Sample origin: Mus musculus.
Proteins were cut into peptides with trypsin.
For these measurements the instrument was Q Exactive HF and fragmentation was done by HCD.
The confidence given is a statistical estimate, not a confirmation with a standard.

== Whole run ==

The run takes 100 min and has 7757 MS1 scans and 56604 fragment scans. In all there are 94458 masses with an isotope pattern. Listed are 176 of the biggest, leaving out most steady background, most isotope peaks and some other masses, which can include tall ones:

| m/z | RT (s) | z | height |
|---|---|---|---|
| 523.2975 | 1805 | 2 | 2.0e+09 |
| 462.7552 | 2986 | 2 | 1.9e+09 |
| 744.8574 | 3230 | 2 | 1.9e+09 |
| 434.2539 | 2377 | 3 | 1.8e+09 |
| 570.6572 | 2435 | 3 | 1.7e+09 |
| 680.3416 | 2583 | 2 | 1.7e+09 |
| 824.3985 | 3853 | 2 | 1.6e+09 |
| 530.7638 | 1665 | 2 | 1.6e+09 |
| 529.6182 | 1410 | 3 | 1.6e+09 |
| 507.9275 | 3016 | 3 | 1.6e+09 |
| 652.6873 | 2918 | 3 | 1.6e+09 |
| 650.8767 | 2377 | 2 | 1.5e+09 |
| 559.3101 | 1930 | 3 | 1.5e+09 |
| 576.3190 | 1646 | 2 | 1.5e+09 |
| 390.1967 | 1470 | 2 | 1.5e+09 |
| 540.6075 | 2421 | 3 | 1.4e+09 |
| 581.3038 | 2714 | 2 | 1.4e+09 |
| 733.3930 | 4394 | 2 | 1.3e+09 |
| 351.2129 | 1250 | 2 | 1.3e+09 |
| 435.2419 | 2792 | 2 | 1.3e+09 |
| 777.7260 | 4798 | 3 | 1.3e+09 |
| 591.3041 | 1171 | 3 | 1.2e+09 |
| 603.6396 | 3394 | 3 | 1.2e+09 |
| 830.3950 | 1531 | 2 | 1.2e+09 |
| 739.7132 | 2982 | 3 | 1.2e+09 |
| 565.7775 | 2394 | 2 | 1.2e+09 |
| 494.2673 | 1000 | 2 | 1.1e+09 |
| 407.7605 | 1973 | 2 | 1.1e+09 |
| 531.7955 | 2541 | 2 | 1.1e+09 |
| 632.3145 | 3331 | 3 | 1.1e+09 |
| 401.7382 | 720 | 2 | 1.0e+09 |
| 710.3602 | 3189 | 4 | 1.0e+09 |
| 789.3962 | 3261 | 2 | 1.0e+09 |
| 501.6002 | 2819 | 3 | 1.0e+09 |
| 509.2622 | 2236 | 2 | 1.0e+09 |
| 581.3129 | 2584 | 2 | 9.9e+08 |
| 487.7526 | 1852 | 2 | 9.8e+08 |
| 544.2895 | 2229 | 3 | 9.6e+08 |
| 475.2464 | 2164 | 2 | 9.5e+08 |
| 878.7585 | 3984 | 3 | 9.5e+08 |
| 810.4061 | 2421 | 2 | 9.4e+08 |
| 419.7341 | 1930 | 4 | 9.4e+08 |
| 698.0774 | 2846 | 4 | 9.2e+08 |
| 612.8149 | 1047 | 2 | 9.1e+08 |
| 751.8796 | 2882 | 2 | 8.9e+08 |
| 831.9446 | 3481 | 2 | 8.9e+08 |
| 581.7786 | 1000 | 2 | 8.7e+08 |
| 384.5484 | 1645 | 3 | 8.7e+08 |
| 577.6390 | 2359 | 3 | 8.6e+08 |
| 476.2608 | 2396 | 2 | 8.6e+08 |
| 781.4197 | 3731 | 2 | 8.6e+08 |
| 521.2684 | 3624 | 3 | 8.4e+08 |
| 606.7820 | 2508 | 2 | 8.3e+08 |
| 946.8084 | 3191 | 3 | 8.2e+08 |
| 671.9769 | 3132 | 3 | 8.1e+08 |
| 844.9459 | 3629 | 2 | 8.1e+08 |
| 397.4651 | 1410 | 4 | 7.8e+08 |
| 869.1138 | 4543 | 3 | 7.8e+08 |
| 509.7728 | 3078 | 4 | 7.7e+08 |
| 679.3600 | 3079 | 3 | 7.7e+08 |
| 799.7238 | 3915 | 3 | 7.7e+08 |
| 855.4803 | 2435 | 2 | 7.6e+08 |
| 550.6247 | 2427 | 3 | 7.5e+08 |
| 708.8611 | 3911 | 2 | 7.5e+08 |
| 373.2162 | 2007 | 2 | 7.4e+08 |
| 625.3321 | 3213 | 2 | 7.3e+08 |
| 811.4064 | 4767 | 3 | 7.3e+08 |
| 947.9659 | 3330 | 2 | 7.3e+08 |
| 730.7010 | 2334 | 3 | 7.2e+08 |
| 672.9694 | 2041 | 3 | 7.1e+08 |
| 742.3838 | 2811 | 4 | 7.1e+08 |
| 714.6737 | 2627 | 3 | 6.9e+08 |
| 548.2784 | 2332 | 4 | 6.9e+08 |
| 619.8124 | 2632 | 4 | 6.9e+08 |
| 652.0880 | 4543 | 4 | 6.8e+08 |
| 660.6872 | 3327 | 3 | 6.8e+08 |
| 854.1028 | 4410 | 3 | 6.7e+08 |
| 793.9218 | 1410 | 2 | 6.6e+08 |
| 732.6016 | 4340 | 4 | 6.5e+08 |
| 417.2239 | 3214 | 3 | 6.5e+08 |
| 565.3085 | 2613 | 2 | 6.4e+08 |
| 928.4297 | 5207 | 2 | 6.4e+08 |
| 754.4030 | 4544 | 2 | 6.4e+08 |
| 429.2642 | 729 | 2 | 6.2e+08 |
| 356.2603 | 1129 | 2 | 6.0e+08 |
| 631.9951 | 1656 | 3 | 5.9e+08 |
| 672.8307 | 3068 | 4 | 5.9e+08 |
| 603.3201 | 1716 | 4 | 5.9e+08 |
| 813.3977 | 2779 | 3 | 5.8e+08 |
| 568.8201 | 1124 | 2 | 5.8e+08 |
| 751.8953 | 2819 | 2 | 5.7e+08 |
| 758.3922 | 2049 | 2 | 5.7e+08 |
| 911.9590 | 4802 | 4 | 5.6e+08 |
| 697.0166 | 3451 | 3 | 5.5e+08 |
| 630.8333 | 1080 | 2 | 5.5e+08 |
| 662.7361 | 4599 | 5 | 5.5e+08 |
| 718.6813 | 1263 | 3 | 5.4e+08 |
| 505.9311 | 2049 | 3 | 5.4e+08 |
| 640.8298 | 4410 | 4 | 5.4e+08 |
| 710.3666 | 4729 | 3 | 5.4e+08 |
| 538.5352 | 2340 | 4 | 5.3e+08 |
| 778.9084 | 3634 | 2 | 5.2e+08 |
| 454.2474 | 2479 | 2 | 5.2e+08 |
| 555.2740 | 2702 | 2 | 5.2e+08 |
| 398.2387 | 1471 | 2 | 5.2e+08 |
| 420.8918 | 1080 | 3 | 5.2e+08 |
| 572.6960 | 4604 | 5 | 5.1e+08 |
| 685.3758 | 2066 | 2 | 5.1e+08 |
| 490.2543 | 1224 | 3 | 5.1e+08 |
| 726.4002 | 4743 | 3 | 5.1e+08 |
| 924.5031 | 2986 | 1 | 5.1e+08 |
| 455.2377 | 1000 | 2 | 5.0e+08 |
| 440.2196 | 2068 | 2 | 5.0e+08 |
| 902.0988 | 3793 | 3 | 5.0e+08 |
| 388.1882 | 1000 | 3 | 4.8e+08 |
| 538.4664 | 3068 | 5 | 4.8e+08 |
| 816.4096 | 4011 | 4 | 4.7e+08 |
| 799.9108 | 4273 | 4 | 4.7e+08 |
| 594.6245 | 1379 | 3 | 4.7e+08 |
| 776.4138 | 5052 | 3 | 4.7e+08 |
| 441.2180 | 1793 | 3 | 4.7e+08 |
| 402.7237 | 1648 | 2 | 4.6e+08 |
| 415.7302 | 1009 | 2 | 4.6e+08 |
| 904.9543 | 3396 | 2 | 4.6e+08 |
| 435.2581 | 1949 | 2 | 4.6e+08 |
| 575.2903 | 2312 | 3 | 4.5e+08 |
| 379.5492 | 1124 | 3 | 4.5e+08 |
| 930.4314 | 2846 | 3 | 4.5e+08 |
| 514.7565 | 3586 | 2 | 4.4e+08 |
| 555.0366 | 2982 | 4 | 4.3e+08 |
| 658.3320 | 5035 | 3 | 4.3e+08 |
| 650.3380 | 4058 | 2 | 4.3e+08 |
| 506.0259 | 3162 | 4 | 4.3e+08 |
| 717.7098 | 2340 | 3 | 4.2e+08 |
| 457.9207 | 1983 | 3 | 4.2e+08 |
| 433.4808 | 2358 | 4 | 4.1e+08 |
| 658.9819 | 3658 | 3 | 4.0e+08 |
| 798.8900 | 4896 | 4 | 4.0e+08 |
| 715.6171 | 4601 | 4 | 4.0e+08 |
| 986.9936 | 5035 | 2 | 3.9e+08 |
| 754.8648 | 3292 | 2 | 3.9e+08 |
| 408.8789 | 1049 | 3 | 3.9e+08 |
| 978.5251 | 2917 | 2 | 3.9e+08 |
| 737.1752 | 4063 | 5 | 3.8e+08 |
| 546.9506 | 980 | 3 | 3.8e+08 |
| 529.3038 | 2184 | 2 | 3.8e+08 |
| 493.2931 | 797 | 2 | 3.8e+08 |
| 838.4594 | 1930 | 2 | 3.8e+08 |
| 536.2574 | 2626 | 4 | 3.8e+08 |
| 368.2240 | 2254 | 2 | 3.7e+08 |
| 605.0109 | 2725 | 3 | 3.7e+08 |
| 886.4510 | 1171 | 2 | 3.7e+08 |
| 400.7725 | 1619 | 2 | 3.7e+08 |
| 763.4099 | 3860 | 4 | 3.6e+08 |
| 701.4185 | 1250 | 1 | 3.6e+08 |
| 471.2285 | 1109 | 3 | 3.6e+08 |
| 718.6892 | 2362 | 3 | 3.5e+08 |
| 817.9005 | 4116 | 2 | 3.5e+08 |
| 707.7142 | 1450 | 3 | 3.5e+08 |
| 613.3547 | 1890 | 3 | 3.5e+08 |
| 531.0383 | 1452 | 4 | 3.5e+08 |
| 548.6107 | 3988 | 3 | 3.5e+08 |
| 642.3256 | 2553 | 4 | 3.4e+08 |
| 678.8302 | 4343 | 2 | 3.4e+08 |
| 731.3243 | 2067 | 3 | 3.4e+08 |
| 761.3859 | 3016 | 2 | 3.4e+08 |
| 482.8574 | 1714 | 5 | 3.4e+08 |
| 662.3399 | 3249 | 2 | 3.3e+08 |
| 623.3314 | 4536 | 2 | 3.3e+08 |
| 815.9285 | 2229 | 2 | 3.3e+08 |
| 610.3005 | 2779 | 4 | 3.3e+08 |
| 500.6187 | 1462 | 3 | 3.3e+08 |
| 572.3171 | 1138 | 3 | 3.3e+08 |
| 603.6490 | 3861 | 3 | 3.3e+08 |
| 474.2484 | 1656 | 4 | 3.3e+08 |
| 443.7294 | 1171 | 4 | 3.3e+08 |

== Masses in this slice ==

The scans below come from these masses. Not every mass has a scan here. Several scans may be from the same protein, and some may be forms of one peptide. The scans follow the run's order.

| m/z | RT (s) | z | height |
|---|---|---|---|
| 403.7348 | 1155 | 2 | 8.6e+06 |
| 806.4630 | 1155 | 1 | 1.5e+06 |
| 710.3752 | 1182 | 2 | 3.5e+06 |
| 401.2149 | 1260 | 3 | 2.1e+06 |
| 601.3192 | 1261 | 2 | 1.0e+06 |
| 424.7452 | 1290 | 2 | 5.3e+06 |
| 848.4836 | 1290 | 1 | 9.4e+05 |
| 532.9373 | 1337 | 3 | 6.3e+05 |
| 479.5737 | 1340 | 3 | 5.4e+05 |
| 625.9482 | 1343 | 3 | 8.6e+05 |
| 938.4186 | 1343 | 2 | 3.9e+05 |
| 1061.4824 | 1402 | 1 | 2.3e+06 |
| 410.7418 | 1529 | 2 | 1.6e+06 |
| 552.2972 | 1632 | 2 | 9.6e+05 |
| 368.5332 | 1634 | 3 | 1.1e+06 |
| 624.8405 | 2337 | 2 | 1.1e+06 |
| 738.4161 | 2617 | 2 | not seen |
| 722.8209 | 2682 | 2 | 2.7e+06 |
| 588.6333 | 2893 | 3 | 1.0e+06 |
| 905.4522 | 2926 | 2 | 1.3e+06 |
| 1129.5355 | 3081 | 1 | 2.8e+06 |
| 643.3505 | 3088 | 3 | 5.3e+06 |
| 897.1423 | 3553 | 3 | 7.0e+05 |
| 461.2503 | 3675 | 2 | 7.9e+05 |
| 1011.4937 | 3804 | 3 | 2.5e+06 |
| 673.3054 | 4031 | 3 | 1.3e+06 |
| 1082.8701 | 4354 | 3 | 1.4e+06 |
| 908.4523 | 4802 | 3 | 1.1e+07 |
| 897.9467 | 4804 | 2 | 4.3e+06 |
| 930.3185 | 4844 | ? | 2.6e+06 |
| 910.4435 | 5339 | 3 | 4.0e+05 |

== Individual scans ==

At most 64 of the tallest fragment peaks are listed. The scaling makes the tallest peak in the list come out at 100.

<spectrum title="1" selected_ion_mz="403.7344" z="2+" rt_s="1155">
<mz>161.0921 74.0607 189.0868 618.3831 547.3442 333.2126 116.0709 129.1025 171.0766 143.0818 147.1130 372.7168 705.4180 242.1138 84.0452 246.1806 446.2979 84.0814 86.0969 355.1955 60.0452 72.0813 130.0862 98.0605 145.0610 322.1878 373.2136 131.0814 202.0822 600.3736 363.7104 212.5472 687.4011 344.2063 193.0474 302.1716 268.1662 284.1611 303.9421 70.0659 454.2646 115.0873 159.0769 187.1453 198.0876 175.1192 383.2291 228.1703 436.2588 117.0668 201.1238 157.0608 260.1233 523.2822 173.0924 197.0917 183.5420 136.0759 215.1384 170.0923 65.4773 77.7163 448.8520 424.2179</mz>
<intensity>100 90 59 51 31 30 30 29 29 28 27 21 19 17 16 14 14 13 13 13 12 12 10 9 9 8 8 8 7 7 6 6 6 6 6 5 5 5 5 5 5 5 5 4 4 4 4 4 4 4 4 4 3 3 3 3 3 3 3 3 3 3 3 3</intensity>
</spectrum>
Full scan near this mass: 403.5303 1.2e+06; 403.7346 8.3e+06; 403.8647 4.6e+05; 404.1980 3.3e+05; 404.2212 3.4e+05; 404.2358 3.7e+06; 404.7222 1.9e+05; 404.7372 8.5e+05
Labelled peaks:
y1	147.1130
y2	246.1806
y3	333.2126
y4	446.2979
y5	547.3442
y6	618.3831
y7	705.4180
b2	189.0868
b3	260.1233
y1-H2O	129.1025
y1-NH3	130.0862
y2-H2O	228.1703
y4-NH3²⁺	215.1384
y6-H2O	600.3736
y7-H2O	687.4011
y7-H2O²⁺	344.2063
b2-H2O	171.0766
b3-H2O	242.1138
a1	74.0607
a2	161.0921
int. SA-CO	131.0814
int. SA	159.0769
int. AT	173.0924
int. LS	201.1238
int. TLS-H2O	284.1611
int. TLS	302.1716
immonium S	60.0452
immonium V	72.0813
immonium K-NH3	84.0814
immonium L/I	86.0969
Leading candidate: TSATLSVK
Posterior probability: 99%

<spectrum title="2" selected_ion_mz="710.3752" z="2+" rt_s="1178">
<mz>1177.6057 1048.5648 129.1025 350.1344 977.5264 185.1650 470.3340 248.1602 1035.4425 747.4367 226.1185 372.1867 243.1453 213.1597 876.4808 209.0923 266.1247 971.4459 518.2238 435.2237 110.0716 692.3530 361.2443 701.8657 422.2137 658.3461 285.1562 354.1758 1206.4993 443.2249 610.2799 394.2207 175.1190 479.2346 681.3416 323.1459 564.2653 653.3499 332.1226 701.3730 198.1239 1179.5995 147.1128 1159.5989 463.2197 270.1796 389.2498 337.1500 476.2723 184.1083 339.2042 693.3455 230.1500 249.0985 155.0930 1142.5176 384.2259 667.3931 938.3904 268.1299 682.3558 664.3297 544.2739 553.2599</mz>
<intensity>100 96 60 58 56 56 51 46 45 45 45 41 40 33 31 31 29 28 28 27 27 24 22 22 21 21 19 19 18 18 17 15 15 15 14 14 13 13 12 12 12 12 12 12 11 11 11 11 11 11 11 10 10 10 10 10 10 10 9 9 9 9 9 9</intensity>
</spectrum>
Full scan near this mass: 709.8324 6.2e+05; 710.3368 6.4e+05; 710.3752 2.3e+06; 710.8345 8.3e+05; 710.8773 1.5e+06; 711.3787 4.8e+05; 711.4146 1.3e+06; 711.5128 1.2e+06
Labelled peaks:
y1	175.1190
y3	389.2498
y7	747.4367
y8	876.4808
y9	977.5264
y10	1048.5648
y11	1177.6057
y12²⁺	653.3499
b2	243.1453
b3	372.1867
b4	443.2249
b5	544.2739
y11-H2O	1159.5989
b2-NH3	226.1185
b3-H2O	354.1758
precursor-H2O²⁺	701.3730
precursor-NH3²⁺	701.8657
Leading candidate: NKEATEGTTVTLR
Posterior probability: 99%
Probable second peptide in the scan: VLGNPSNEEM(+15.99)NAK, 2+, precursor 709.83. Ions: y1 147.1128, b2 213.1597, b3 270.1796, b4 384.2259, b7 682.3558, y8 938.3904, y9 1035.4425, y11 1206.4993

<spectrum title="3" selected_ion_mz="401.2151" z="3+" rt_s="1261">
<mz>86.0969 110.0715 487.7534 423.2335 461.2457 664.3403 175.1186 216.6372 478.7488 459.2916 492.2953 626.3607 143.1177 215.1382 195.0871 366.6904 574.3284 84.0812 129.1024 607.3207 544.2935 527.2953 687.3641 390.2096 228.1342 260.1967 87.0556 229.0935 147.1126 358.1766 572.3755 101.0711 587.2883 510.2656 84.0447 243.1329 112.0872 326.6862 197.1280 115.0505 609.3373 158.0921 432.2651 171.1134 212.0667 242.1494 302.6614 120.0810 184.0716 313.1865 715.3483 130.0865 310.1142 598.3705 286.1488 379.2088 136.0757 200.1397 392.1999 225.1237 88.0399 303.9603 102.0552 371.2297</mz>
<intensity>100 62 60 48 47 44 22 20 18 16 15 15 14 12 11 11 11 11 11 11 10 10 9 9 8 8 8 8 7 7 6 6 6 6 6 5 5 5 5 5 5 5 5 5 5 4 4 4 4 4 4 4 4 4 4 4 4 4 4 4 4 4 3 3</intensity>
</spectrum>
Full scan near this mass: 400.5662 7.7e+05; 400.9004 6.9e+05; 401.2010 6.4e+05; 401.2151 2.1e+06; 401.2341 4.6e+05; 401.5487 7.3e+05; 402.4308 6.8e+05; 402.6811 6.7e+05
Labelled peaks:
y1	175.1186
y3	432.2651
y3²⁺	216.6372
y5²⁺	302.6614
y6²⁺	366.6904
y7²⁺	423.2335
y8²⁺	487.7534
y9²⁺	544.2935
b2	115.0505
b3	228.1342
y1-NH3	158.0921
y5-NH3	587.2883
y6-NH3	715.3483
y6-NH3²⁺	358.1766
y8-H2O²⁺	478.7488
a2	87.0556
a3	200.1397
int. GL-CO	143.1177
int. GL	171.1134
int. LE-CO	215.1382
int. LE-H2O	225.1237
int. LQ	242.1494
int. LE	243.1329
immonium E-H2O	84.0447
immonium L/I	86.0969
immonium D	88.0399
immonium Q	101.0711
immonium E	102.0552
immonium R-NH3	112.0872
Leading candidate: GGLELQGDTRR
Posterior probability: 99%

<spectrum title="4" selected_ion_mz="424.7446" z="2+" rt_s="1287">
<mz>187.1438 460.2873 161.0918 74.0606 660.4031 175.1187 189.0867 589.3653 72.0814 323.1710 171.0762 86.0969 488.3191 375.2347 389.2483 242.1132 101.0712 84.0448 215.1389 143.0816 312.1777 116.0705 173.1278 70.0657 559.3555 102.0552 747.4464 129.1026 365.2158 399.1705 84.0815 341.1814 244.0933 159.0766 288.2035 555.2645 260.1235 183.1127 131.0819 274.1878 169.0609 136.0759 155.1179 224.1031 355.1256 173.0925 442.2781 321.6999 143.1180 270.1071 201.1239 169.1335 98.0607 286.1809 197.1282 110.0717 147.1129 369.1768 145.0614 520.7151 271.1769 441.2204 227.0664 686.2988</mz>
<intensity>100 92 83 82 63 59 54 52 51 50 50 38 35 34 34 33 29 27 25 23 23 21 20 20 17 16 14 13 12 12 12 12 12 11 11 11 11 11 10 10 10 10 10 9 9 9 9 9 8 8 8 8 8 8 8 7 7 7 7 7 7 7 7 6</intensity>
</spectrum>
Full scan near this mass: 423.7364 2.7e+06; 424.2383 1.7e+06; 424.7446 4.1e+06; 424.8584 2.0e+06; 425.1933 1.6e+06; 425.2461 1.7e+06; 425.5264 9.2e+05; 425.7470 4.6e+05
Labelled peaks:
y1	175.1187
y2	274.1878
y3	375.2347
y4	488.3191
y5	589.3653
y6	660.4031
b2	189.0867
b3	260.1235
y5-H2O²⁺	286.1809
y6-H2O²⁺	321.6999
y7-H2O²⁺	365.2158
b2-H2O	171.0762
b3-H2O	242.1132
a1	74.0606
a2	161.0918
int. SA-CO	131.0819
int. SA	159.0766
int. AT	173.0925
int. TV-CO	173.1278
int. TV-H2O	183.1127
int. TL-CO	187.1438
int. TL-H2O	197.1282
int. TV	201.1239
int. TL	215.1389
immonium V	72.0814
immonium L/I	86.0969
Leading candidate: TSATLTVR
Posterior probability: 99%

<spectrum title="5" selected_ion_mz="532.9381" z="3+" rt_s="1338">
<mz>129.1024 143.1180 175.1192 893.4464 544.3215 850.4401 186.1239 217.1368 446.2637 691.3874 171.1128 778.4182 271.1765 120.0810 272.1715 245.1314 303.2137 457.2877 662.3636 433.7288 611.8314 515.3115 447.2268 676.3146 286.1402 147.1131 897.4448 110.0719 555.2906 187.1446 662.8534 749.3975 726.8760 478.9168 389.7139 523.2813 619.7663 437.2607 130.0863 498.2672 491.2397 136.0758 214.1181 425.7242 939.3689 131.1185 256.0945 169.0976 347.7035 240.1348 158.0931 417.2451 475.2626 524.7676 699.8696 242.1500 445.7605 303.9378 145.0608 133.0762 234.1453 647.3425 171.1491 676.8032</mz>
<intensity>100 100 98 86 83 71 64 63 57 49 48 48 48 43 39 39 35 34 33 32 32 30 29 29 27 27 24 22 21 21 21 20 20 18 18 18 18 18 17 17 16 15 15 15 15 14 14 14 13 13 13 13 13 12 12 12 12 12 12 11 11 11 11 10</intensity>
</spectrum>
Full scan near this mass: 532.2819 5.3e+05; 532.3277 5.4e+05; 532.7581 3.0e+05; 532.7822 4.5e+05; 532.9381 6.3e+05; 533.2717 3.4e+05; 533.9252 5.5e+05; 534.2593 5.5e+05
Labelled peaks:
y1	175.1192
y5²⁺	347.7035
y7²⁺	433.7288
y8²⁺	491.2397
y9²⁺	555.2906
y10²⁺	611.8314
y12²⁺	726.8760
b2	145.0608
y1-NH3	158.0931
y2-NH3	271.1765
b3-H2O	256.0945
immonium Y	136.0758
Leading candidate: GSETLKDGDRYSLR
Posterior probability: 99%

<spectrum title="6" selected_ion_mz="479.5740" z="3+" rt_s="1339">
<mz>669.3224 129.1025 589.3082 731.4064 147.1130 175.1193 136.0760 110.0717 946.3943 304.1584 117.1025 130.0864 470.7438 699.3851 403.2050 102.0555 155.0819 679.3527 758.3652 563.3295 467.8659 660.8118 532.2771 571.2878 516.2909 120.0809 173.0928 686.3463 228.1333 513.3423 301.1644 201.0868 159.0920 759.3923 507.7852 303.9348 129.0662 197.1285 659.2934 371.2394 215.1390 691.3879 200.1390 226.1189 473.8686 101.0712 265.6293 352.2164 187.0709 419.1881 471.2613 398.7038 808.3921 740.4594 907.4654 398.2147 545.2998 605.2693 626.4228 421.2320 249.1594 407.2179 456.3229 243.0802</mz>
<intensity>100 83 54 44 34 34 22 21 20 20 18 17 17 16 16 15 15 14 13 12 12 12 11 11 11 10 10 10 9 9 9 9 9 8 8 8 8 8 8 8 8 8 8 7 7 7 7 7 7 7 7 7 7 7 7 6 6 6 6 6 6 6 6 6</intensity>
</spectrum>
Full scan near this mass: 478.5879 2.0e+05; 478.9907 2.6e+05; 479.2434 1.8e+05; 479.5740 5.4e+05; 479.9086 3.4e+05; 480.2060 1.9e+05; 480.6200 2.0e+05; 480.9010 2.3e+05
Labelled peaks:
y1	175.1193
y3	403.2050
y4	516.2909
y5	679.3527
y6	808.3921
y7	907.4654
y9²⁺	589.3082
y10²⁺	669.3224
b4²⁺	265.6293
b6	758.3652
y10-NH3²⁺	660.8118
immonium E	102.0555
immonium Y	136.0760
Leading candidate: VC(+57.02)NRVEYLNNR
Posterior probability: 99%

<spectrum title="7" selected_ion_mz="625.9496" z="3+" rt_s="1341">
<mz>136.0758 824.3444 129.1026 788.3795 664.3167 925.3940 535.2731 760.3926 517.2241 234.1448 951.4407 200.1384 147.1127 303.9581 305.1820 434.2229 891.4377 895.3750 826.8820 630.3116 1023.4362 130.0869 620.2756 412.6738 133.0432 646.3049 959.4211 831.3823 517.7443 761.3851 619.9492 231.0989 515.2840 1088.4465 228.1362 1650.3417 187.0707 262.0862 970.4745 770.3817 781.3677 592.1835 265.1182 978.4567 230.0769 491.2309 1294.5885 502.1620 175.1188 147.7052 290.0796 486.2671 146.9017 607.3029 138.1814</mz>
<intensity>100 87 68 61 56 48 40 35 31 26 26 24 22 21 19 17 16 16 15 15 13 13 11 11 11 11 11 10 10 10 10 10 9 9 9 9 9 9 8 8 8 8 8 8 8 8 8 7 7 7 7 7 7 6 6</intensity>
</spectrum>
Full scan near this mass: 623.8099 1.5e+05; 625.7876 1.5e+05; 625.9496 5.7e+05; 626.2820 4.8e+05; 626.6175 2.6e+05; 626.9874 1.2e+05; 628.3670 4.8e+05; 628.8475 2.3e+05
Labelled peaks:
y1	147.1127
y2	234.1448
y3	305.1820
y4	434.2229
y5	535.2731
y6	664.3167
y7	824.3444
y7²⁺	412.6738
y8	925.3940
y9	1088.4465
b5	515.2840
b8	788.3795
b9	951.4407
y1-H2O	129.1026
y1-NH3	130.0869
y6-H2O	646.3049
b10-H2O²⁺	517.7443
precursor-H2O³⁺	619.9492
precursor-NH3³⁺	620.2756
int. GE	187.0707
int. ET	231.0989
int. TC(+57.02)	262.0862
int. YT	265.1182
int. C(+57.02)E	290.0796
immonium C(cam)	133.0432
immonium Y	136.0758
Leading candidate: ASLKDSGEYTC(+57.02)ETEASK
Posterior probability: 99%

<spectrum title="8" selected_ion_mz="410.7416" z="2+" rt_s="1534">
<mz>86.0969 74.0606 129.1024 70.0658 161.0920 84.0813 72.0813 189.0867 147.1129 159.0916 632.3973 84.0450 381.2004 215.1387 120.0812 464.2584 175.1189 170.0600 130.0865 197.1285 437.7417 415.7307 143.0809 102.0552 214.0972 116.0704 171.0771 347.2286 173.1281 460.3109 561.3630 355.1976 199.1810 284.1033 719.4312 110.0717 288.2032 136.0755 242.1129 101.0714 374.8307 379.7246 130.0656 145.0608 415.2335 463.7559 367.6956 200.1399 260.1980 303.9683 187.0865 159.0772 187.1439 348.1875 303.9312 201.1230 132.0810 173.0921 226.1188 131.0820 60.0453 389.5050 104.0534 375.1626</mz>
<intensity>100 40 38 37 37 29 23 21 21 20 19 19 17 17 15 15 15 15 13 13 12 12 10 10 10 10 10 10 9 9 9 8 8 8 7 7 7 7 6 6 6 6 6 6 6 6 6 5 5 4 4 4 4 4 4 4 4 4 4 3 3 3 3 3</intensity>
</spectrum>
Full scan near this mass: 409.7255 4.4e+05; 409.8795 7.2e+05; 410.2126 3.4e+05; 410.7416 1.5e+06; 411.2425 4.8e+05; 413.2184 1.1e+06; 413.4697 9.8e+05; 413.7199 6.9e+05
Labelled peaks:
y1	147.1129
y2	260.1980
y3	347.2286
y4	460.3109
y5	561.3630
y6	632.3973
y7	719.4312
b2	189.0867
y1-H2O	129.1024
y1-NH3	130.0865
b2-H2O	171.0771
b3-H2O	242.1129
a1	74.0606
a2	161.0920
immonium S	60.0453
immonium K-NH3	84.0813
immonium L/I	86.0969
Leading candidate: TSATLSIK
Posterior probability: 50%
Alternatives: TSATLSLK, probability 45%
I/L variants: identical fragment masses.

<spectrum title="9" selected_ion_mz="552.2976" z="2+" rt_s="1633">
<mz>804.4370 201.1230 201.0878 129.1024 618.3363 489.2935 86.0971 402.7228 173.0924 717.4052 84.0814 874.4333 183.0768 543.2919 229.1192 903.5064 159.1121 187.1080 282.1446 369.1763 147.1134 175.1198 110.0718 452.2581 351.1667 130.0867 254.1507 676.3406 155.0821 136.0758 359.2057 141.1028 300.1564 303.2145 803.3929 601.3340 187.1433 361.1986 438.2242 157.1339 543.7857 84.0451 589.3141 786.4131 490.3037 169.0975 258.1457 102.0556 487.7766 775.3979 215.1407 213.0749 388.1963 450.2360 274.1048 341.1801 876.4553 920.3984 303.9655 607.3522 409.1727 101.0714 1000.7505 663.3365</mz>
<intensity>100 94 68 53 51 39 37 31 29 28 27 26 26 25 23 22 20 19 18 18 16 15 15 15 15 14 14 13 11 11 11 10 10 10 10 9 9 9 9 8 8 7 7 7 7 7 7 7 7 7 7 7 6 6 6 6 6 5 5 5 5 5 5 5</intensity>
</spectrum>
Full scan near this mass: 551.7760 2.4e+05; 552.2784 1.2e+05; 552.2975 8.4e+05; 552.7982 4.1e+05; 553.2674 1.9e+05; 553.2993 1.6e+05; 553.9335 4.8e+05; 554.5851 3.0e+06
Labelled peaks:
y1	147.1134
y2	303.2145
y3	489.2935
y4	618.3363
y5	717.4052
y5²⁺	359.2057
y6	804.4370
y6²⁺	402.7228
y7	903.5064
y7²⁺	452.2581
y8²⁺	487.7766
b2	201.0878
b3	300.1564
y1-H2O	129.1024
y1-NH3	130.0867
b2-H2O	183.0768
b3-H2O	282.1446
b4-H2O	369.1763
a1	102.0556
a2	173.0924
precursor-H2O²⁺	543.2919
precursor-NH3²⁺	543.7857
int. VS-CO	159.1121
int. VS-H2O	169.0975
int. VS	187.1080
int. VE-CO	201.1230
int. VE	229.1192
int. AVS	258.1457
immonium E-H2O	84.0451
immonium K-NH3	84.0814
Leading candidate: EAVSVEWRK
Posterior probability: 99%

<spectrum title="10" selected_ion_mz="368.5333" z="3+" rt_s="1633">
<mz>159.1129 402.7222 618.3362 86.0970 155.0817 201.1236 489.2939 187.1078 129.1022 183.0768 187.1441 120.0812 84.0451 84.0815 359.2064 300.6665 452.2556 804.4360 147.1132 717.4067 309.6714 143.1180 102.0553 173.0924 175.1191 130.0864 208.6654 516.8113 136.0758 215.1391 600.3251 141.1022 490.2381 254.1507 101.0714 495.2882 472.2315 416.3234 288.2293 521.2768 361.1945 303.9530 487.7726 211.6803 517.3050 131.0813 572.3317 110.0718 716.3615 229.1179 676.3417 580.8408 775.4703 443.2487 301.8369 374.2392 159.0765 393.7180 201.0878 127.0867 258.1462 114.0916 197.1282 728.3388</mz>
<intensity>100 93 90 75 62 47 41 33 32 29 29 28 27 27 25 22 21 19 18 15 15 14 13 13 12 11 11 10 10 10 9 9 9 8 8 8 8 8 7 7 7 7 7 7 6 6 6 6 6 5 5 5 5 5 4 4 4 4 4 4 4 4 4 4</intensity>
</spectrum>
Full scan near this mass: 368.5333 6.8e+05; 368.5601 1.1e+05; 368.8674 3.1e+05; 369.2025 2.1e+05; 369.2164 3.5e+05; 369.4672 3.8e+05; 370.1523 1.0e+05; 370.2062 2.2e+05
Same neutral mass as scan 9, at another charge and at about the same time. Recurring here: scan 9's y3, y4, y5, y5²⁺, y6, y6²⁺, y7²⁺ and y8²⁺.
Labelled peaks:
y1	147.1132
y3	489.2939
y4	618.3362
y4²⁺	309.6714
y5	717.4067
y5²⁺	359.2064
y6	804.4360
y6²⁺	402.7222
y7²⁺	452.2556
y8²⁺	487.7726
b2	201.0878
y1-H2O	129.1022
y1-NH3	130.0864
y4-H2O	600.3251
y4-H2O²⁺	300.6665
y6-H2O²⁺	393.7180
y7-H2O²⁺	443.2487
b2-H2O	183.0768
a1	102.0553
a2	173.0924
int. AVS	258.1462
int. EWR	472.2315
immonium E-H2O	84.0451
immonium K-NH3	84.0815
Leading candidate: EAVSVEWRK
Posterior probability: 99%

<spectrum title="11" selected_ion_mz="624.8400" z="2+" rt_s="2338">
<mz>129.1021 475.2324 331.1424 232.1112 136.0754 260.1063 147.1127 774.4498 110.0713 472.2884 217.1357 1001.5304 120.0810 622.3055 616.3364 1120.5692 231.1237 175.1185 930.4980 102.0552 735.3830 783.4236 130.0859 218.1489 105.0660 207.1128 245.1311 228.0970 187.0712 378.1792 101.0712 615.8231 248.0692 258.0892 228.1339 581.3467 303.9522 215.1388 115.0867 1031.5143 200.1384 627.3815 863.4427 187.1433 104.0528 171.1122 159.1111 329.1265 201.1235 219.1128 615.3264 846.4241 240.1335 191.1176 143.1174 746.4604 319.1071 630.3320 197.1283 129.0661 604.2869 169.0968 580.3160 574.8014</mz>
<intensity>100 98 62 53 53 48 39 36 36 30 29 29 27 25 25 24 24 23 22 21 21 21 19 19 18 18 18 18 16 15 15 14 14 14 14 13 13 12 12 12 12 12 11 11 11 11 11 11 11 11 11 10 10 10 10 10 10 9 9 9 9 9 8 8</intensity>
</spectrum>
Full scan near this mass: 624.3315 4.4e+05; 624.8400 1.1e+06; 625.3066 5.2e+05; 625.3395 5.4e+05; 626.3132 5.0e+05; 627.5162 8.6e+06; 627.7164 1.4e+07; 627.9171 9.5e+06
Labelled peaks:
y1	147.1127
y2	218.1489
y3	378.1792
y4	475.2324
y5	622.3055
y6	735.3830
y7	863.4427
y10	1120.5692
b6	627.3815
b7	774.4498
y1-H2O	129.1021
y1-NH3	130.0859
y2-H2O	200.1384
y2-NH3	201.1235
y7-NH3	846.4241
b2-NH3	169.0968
int. PC(+57.02)A	329.1265
immonium Q	101.0712
immonium F	120.0810
Leading candidate: KGSLQLFPC(+57.02)AK
Posterior probability: 99%

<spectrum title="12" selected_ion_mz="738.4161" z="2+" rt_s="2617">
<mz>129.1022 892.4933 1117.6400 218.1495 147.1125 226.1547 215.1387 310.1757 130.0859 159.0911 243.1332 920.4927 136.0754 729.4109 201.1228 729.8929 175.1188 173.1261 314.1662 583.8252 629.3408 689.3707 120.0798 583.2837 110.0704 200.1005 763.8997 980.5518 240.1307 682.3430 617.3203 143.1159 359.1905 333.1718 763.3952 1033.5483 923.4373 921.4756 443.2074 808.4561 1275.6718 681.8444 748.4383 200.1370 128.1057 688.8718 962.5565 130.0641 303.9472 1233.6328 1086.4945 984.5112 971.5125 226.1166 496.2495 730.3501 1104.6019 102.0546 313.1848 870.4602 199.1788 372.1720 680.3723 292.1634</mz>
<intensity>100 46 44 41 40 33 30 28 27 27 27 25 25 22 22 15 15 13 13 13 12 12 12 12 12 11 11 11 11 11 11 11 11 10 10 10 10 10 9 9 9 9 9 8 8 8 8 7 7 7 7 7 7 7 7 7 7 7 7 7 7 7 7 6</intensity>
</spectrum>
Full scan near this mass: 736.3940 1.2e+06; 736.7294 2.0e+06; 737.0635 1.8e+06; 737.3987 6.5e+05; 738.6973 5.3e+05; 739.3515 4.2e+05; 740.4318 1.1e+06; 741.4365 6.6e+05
Labelled peaks:
y1	147.1125
y2	310.1757
y3	496.2495
y4	583.2837
y5	682.3430
y7	892.4933
y9	1117.6400
y12²⁺	688.8718
b2	201.1228
b4	359.1905
b11²⁺	583.8252
y1-H2O	129.1022
y1-NH3	130.0859
y2-H2O	292.1634
y11-H2O²⁺	629.3408
y12-NH3²⁺	680.3723
b3-H2O	240.1307
b10-H2O	962.5565
a2	173.1261
precursor-H2O²⁺	729.4109
precursor-NH3²⁺	729.8929
int. PK	226.1547
immonium Y	136.0754
immonium W	159.0911
y12²⁺+i	689.3707
Leading candidate: VTGTPKPIVSWYK
Posterior probability: 99%

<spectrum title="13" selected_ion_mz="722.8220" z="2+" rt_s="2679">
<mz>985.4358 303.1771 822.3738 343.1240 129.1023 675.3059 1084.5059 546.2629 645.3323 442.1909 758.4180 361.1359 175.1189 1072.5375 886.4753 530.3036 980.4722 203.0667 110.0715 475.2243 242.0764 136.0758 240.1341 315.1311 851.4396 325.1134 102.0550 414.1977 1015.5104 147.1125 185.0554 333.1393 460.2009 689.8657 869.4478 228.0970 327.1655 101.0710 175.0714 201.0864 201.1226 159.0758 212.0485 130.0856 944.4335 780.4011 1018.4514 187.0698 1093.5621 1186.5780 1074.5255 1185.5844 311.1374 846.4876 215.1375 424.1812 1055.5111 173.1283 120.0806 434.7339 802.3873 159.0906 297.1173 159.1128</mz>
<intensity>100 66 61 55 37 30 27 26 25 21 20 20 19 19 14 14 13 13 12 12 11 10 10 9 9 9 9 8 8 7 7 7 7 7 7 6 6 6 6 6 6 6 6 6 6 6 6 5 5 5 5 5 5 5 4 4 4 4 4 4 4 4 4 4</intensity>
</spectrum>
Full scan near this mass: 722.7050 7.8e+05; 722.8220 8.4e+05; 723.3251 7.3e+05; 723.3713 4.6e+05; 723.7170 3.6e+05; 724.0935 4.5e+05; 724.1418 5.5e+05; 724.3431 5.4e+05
Labelled peaks:
y1	175.1189
y2	303.1771
y4	475.2243
y5	546.2629
y6	675.3059
y7	822.3738
y8	985.4358
y9	1084.5059
b2	203.0667
b4	361.1359
b5	460.2009
b2-H2O	185.0554
b3-H2O	242.0764
b4-H2O	343.1240
b5-H2O	442.1909
a2	175.0714
a4	333.1393
int. GT	159.0758
int. TV-CO	173.1283
int. EA	201.0864
int. TV	201.1226
int. YF	311.1374
immonium Q	101.0710
immonium E	102.0550
immonium F	120.0806
immonium Y	136.0758
Leading candidate: DSGTVYFEAGDQR
Posterior probability: 99%

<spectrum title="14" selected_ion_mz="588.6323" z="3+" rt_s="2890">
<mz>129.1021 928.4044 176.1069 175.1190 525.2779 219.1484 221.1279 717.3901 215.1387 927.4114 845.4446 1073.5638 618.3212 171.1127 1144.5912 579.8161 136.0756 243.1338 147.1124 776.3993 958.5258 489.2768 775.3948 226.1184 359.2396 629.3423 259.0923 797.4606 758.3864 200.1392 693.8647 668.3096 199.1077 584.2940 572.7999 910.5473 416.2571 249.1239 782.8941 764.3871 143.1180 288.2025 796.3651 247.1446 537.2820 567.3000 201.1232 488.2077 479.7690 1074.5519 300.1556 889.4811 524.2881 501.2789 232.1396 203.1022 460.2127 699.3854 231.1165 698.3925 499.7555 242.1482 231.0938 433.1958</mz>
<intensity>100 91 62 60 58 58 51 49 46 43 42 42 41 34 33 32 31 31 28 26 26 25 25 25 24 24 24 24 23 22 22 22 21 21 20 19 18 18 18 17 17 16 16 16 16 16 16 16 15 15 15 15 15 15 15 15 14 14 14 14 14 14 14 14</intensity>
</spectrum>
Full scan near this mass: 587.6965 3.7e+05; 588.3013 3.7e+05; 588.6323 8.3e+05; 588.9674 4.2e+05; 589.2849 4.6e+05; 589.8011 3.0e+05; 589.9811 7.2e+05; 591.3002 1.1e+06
Labelled peaks:
y1	175.1190
y2	232.1396
y4	489.2768
y5	618.3212
y6	717.3901
y7	845.4446
y8	958.5258
y8²⁺	479.7690
y9	1073.5638
y9²⁺	537.2820
y10	1144.5912
y10²⁺	572.7999
y11²⁺	629.3423
y12²⁺	693.8647
y13²⁺	758.3864
b2	249.1239
y6-H2O	699.3854
b2-H2O	231.1165
a2	221.1279
int. LAD	300.1556
Leading candidate: FTEELADLQVEEKGR
Posterior probability: 99%

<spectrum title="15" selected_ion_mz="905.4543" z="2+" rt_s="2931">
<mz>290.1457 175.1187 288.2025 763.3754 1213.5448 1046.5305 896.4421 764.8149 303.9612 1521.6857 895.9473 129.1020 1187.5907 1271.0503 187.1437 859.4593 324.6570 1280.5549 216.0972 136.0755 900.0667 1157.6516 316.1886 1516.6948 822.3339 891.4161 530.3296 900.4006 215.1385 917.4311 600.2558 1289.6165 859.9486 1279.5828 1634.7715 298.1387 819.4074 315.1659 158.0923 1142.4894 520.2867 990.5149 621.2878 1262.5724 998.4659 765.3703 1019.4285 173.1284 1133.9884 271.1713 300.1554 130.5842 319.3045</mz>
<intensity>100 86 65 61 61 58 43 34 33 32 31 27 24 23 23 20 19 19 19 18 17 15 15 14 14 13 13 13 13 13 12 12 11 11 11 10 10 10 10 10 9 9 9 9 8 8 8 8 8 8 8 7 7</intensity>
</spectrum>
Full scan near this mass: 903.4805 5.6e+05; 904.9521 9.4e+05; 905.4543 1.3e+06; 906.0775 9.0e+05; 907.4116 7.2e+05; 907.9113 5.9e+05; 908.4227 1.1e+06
Labelled peaks:
y1	175.1187
y2	288.2025
y4	530.3296
y6	819.4074
y9	1046.5305
y11	1289.6165
b4	520.2867
b6	763.3754
b8	891.4161
b9	990.5149
b11	1279.5828
b13	1521.6857
b14	1634.7715
y1-NH3	158.0923
y2-NH3	271.1713
precursor-H2O²⁺	895.9473
precursor-NH3²⁺	896.4421
immonium Y	136.0755
Leading candidate: YSLRQDGAVC(+57.02)ELEIR selected as M+1
Posterior probability: 99%

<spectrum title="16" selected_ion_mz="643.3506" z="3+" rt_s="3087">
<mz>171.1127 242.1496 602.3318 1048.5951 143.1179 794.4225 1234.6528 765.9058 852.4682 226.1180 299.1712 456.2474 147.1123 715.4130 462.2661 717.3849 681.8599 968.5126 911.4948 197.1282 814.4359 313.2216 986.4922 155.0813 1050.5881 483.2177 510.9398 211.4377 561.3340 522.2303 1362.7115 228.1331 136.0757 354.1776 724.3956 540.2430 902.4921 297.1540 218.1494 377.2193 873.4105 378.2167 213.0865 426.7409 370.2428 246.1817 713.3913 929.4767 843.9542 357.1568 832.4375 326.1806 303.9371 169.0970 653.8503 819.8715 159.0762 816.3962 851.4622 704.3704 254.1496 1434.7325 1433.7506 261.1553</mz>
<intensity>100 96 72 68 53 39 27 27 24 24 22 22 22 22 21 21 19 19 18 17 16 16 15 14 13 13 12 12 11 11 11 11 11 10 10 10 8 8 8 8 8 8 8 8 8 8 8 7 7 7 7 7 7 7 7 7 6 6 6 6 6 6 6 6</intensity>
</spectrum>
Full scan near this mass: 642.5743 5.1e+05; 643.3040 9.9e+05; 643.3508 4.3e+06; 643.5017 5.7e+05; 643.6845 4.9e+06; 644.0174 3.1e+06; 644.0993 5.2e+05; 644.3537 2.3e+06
Labelled peaks:
y1	147.1123
y2	246.1817
y3	377.2193
y5	602.3318
y6	715.4130
y7	852.4682
y7²⁺	426.7409
y9	1048.5951
y11	1234.6528
y13	1362.7115
y13²⁺	681.8599
y14	1433.7506
y14²⁺	717.3849
y15²⁺	765.9058
y16²⁺	794.4225
y17²⁺	843.9542
b2	171.1127
b3	242.1496
a2	143.1179
int. GP	155.0813
int. PA	169.0970
int. PV	197.1282
int. PQ	226.1180
int. AVG	228.1331
int. VGP	254.1496
int. PAGA	297.1540
int. AAVG	299.1712
int. PAGAG	354.1776
int. PQM	357.1568
int. PAGAGE	483.2177
Leading candidate: VAAVGPAGAGEPVHLPQMVK
Posterior probability: 99%

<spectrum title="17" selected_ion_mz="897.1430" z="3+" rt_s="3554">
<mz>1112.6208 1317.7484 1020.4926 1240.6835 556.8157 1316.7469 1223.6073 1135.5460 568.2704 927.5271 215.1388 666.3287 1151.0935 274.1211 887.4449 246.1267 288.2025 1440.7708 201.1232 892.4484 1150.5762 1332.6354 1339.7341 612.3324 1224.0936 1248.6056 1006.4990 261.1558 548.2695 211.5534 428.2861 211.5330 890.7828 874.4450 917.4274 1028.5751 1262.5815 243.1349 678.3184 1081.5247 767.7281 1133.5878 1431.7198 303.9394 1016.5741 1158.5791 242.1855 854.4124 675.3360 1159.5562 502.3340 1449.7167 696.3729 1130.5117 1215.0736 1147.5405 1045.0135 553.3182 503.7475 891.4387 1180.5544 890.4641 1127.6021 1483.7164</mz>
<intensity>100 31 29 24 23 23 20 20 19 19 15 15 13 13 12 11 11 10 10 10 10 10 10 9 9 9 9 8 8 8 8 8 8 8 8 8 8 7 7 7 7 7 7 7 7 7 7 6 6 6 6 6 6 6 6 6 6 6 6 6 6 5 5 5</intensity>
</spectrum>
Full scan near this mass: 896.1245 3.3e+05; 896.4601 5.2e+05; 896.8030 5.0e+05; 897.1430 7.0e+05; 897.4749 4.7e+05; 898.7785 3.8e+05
Labelled peaks:
y2	288.2025
y4	502.3340
y10	1112.6208
y10²⁺	556.8157
y11	1240.6835
y12	1339.7341
y13	1440.7708
b8	892.4484
b9	1006.4990
b9²⁺	503.7475
b10	1135.5460
b10²⁺	568.2704
b11	1248.6056
b12²⁺	675.3360
b21²⁺	1150.5762
y11-NH3²⁺	612.3324
y16-NH3²⁺	890.4641
b8-H2O	874.4450
b12-NH3	1332.6354
b12-H2O²⁺	666.3287
b13-NH3	1431.7198
int. TV	201.1232
int. IT	215.1388
int. EL	243.1349
int. PLHSNE	678.3184
Leading candidate: TPLHSNELNEITVQPGGYHVLTLR selected as M+1
Posterior probability: 90%

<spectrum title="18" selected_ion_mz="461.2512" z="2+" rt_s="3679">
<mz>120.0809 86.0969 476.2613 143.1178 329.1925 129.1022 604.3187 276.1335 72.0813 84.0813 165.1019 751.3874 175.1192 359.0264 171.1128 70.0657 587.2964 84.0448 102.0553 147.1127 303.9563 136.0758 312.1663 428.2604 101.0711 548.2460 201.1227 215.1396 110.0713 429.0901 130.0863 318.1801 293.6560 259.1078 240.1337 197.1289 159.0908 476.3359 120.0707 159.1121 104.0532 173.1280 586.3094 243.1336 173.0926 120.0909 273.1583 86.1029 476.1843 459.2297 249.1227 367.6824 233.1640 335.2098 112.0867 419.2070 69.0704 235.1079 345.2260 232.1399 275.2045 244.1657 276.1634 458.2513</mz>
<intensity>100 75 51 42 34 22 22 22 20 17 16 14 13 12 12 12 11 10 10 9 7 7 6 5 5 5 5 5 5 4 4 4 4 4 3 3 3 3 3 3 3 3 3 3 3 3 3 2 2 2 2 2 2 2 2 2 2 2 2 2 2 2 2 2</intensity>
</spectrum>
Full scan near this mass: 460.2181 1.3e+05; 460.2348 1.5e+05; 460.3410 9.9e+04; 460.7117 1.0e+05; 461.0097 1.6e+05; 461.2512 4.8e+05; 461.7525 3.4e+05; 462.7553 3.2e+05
Labelled peaks:
y1	175.1192
y2	232.1399
y3	329.1925
y4	476.2613
y5	604.3187
y6	751.3874
b2	171.1128
b3	318.1801
y3-NH3	312.1663
y4-H2O	458.2513
y4-NH3	459.2297
y5-NH3	587.2964
y6-NH3²⁺	367.6824
a2	143.1178
int. FQ	276.1335
immonium P	70.0657
immonium Q-NH3	84.0448
immonium L/I	86.0969
immonium Q	101.0711
immonium R-NH3	112.0867
immonium F	120.0809
Leading candidate: GLFQFPGR
Posterior probability: 99%

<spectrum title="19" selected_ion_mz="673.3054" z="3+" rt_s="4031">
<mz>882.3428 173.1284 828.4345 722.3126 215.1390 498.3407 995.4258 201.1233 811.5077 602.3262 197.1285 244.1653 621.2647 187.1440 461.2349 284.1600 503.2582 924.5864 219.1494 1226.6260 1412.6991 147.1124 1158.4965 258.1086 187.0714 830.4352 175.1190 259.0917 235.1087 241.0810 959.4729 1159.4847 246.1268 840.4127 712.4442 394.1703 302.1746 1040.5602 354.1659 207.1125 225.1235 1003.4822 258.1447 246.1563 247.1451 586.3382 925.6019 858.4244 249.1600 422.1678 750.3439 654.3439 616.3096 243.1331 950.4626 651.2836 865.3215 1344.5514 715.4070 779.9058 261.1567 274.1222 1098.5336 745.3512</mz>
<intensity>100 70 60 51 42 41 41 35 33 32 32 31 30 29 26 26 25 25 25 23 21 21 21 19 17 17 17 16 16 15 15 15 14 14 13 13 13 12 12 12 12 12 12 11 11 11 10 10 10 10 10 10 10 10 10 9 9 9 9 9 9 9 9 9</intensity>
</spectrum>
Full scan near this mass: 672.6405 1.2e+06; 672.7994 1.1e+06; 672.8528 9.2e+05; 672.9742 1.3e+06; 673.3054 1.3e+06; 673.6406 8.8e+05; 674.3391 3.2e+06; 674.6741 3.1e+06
Labelled peaks:
y1	147.1124
y4	461.2349
y5	621.2647
y6	722.3126
y7	882.3428
y8	995.4258
y9	1158.4965
y11	1344.5514
b2	201.1233
b9	858.4244
y2-H2O	258.1447
y7-NH3	865.3215
b3-H2O	284.1600
b7-H2O	654.3439
b9-H2O	840.4127
a2	173.1284
int. ADA	258.1086
Leading candidate: SLTIADAGEYLC(+57.02)TC(+57.02)GQEK selected as M+2
Posterior probability: 99%

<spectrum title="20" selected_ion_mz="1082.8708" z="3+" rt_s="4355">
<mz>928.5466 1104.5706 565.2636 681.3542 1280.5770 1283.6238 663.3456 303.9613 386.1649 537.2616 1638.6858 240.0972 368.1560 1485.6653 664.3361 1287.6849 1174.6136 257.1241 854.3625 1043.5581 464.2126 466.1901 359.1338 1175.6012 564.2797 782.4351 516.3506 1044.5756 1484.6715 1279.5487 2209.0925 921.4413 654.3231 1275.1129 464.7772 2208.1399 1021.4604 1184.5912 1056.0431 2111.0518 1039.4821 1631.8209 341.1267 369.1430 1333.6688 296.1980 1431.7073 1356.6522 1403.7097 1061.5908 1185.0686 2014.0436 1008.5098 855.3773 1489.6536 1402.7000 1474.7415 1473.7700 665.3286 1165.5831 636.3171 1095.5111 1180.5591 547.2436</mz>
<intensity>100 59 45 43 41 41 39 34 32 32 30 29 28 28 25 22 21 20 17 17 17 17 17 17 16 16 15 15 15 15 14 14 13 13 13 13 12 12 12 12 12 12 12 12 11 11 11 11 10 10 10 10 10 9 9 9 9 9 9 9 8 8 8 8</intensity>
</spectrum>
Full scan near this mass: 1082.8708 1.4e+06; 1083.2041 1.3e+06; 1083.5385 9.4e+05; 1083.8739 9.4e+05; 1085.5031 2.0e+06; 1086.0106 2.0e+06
Labelled peaks:
y5	516.3506
y9	928.5466
y9²⁺	464.7772
y10	1043.5581
y11	1174.6136
y12	1287.6849
y13	1402.7000
y14	1473.7700
y16	1631.8209
y20	2014.0436
y21	2111.0518
y21²⁺	1056.0431
y22	2208.1399
y22²⁺	1104.5706
y23²⁺	1184.5912
y25²⁺	1283.6238
b2	257.1241
b3	386.1649
b6	681.3542
b9	1039.4821
y25-NH3²⁺	1275.1129
b2-NH3	240.0972
b3-H2O	368.1560
b3-NH3	369.1430
b4-NH3	466.1901
b5-H2O	564.2797
b5-NH3	565.2636
b6-H2O	663.3456
b6-NH3	664.3361
b9-H2O	1021.4604
b14-H2O	1484.6715
b14-NH3	1485.6653
int. PVV	296.1980
int. PPPGD	464.2126
int. PVVPTC(+57.02)	654.3231
y13+i	1403.7097
Leading candidate: QQEPVVPTC(+57.02)PPPGDLSAADLMDPSLDKAAVK
Posterior probability: 99%

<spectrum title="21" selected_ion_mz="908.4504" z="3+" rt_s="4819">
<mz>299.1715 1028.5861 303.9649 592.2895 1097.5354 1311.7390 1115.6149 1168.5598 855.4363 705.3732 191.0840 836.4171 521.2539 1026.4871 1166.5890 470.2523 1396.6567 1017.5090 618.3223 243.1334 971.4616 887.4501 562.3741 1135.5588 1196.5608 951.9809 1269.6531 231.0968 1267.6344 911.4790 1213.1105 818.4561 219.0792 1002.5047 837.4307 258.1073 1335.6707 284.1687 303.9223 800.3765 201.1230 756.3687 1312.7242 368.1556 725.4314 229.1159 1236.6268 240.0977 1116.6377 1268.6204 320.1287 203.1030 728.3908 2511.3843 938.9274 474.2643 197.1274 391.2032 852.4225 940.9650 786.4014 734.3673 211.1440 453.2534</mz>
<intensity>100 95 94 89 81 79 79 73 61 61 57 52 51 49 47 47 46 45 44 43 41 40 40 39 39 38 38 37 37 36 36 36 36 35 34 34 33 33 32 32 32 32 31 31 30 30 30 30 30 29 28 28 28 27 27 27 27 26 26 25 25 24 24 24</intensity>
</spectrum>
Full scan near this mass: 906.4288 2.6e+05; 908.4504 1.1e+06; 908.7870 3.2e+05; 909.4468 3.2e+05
Labelled peaks:
y2	284.1687
y3	470.2523
y8	911.4790
y9	1026.4871
y10	1097.5354
y11	1168.5598
y12	1267.6344
y22²⁺	1213.1105
b3	299.1715
y7-NH3	837.4307
b11-H2O	1196.5608
int. AAD	258.1073
Leading candidate: QAVVGEDIC(+57.02)LELEVAADGGEVVWHK
Posterior probability: 90%

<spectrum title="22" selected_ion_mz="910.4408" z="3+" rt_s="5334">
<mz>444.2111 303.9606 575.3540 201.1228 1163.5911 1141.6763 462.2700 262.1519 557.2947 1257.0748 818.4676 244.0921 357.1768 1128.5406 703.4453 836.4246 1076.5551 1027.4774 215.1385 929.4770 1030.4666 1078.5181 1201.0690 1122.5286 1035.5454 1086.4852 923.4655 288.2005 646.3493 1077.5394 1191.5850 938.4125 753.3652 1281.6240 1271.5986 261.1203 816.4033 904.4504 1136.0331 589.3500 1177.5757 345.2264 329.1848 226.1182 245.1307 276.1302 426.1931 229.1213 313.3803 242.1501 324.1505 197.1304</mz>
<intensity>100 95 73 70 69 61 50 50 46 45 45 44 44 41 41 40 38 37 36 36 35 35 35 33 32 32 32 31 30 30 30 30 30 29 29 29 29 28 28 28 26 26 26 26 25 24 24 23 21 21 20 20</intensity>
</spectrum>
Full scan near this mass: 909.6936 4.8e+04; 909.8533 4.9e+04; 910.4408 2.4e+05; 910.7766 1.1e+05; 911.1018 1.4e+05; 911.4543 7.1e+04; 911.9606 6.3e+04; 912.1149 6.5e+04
Labelled peaks:
y2	262.1519
y4	462.2700
y5	575.3540
y6	703.4453
y7	818.4676
y9	1076.5551
y10	1163.5911
y16²⁺	938.4125
y18²⁺	1030.4666
y21²⁺	1201.0690
b2	201.1228
b3	329.1848
b4	444.2111
b5	557.2947
y19-NH3²⁺	1078.5181
b4-H2O	426.1931
precursor-H2O³⁺	904.4504
int. LT-H2O	197.1304
int. LT	215.1385
int. LQ	242.1501
int. QD	244.0921
int. LQD	357.1768
Leading candidate: SLQDIIAILGM(+15.99)DELSEEDKLTVSR + a calcium ion in place of two protons (+37.947 Da) (site open)
Posterior probability: 90%

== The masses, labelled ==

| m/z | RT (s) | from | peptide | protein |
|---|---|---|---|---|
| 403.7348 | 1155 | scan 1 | TSATLSVK | Obscn |
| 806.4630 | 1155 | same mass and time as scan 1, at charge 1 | TSATLSVK | Obscn |
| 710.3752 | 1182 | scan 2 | NKEATEGTTVTLR | Obscn |
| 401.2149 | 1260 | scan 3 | GGLELQGDTRR | Obscn |
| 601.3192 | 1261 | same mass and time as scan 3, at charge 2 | GGLELQGDTRR | Obscn |
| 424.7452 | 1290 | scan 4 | TSATLTVR | Obscn |
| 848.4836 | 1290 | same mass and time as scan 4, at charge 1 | TSATLTVR | Obscn |
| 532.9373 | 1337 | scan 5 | GSETLKDGDRYSLR | Obscn |
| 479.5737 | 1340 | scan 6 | VC(+57.02)NRVEYLNNR | Plg |
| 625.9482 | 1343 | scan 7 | ASLKDSGEYTC(+57.02)ETEASK | Obscn |
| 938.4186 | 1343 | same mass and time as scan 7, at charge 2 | ASLKDSGEYTC(+57.02)ETEASK | Obscn |
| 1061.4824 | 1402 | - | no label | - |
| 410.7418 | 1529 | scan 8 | TSATLSIK (I or L uncertain) | Obscn (or a close relative) |
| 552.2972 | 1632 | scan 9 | EAVSVEWRK | Obscn |
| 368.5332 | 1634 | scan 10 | EAVSVEWRK | Obscn |
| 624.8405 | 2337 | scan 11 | KGSLQLFPC(+57.02)AK | Obscn |
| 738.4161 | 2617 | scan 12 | VTGTPKPIVSWYK | Obscn |
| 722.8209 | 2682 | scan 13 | DSGTVYFEAGDQR | Obscn |
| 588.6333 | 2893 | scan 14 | FTEELADLQVEEKGR | Obscn |
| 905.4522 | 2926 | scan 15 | YSLRQDGAVC(+57.02)ELEIR selected as M+1 | Obscn |
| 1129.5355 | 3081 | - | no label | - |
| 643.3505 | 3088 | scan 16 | VAAVGPAGAGEPVHLPQMVK | Obscn |
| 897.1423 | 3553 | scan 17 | TPLHSNELNEITVQPGGYHVLTLR selected as M+1 | Obscn |
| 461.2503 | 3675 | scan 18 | GLFQFPGR | Obscn |
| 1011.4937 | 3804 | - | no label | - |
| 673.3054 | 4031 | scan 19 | SLTIADAGEYLC(+57.02)TC(+57.02)GQEK selected as M+2 | Obscn |
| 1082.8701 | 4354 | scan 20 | QQEPVVPTC(+57.02)PPPGDLSAADLMDPSLDKAAVK | Obscn |
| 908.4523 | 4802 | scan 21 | QAVVGEDIC(+57.02)LELEVAADGGEVVWHK | Obscn |
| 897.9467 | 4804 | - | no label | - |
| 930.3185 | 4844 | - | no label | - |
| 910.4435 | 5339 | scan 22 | SLQDIIAILGM(+15.99)DELSEEDKLTVSR plus a calcium ion in place of two protons (+37.947 Da), site not determined | Atp5f1b |

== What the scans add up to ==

- Scans 1, 2, 3, 4, 5, 7, 8, 9, 10, 11, 12, 13, 14, 15, 16, 17, 18, 19, 20 and 21: 19 peptides of Obscurin (Obscn, A2AAJ9). These scans cover residues 3320-3336, 3350-3364, 3475-3498, 3504-3516, 3714-3726, 3853-3878, 4120-4127, 4208-4215, 4693-4706, 4791-4805, 4870-4880, 4950-4968, 5542-5561, 5582-5606, 5797-5827, 6986-6998 and 8318-8325 of its 8886 residues. 1 of the peptides could also come from a close relative.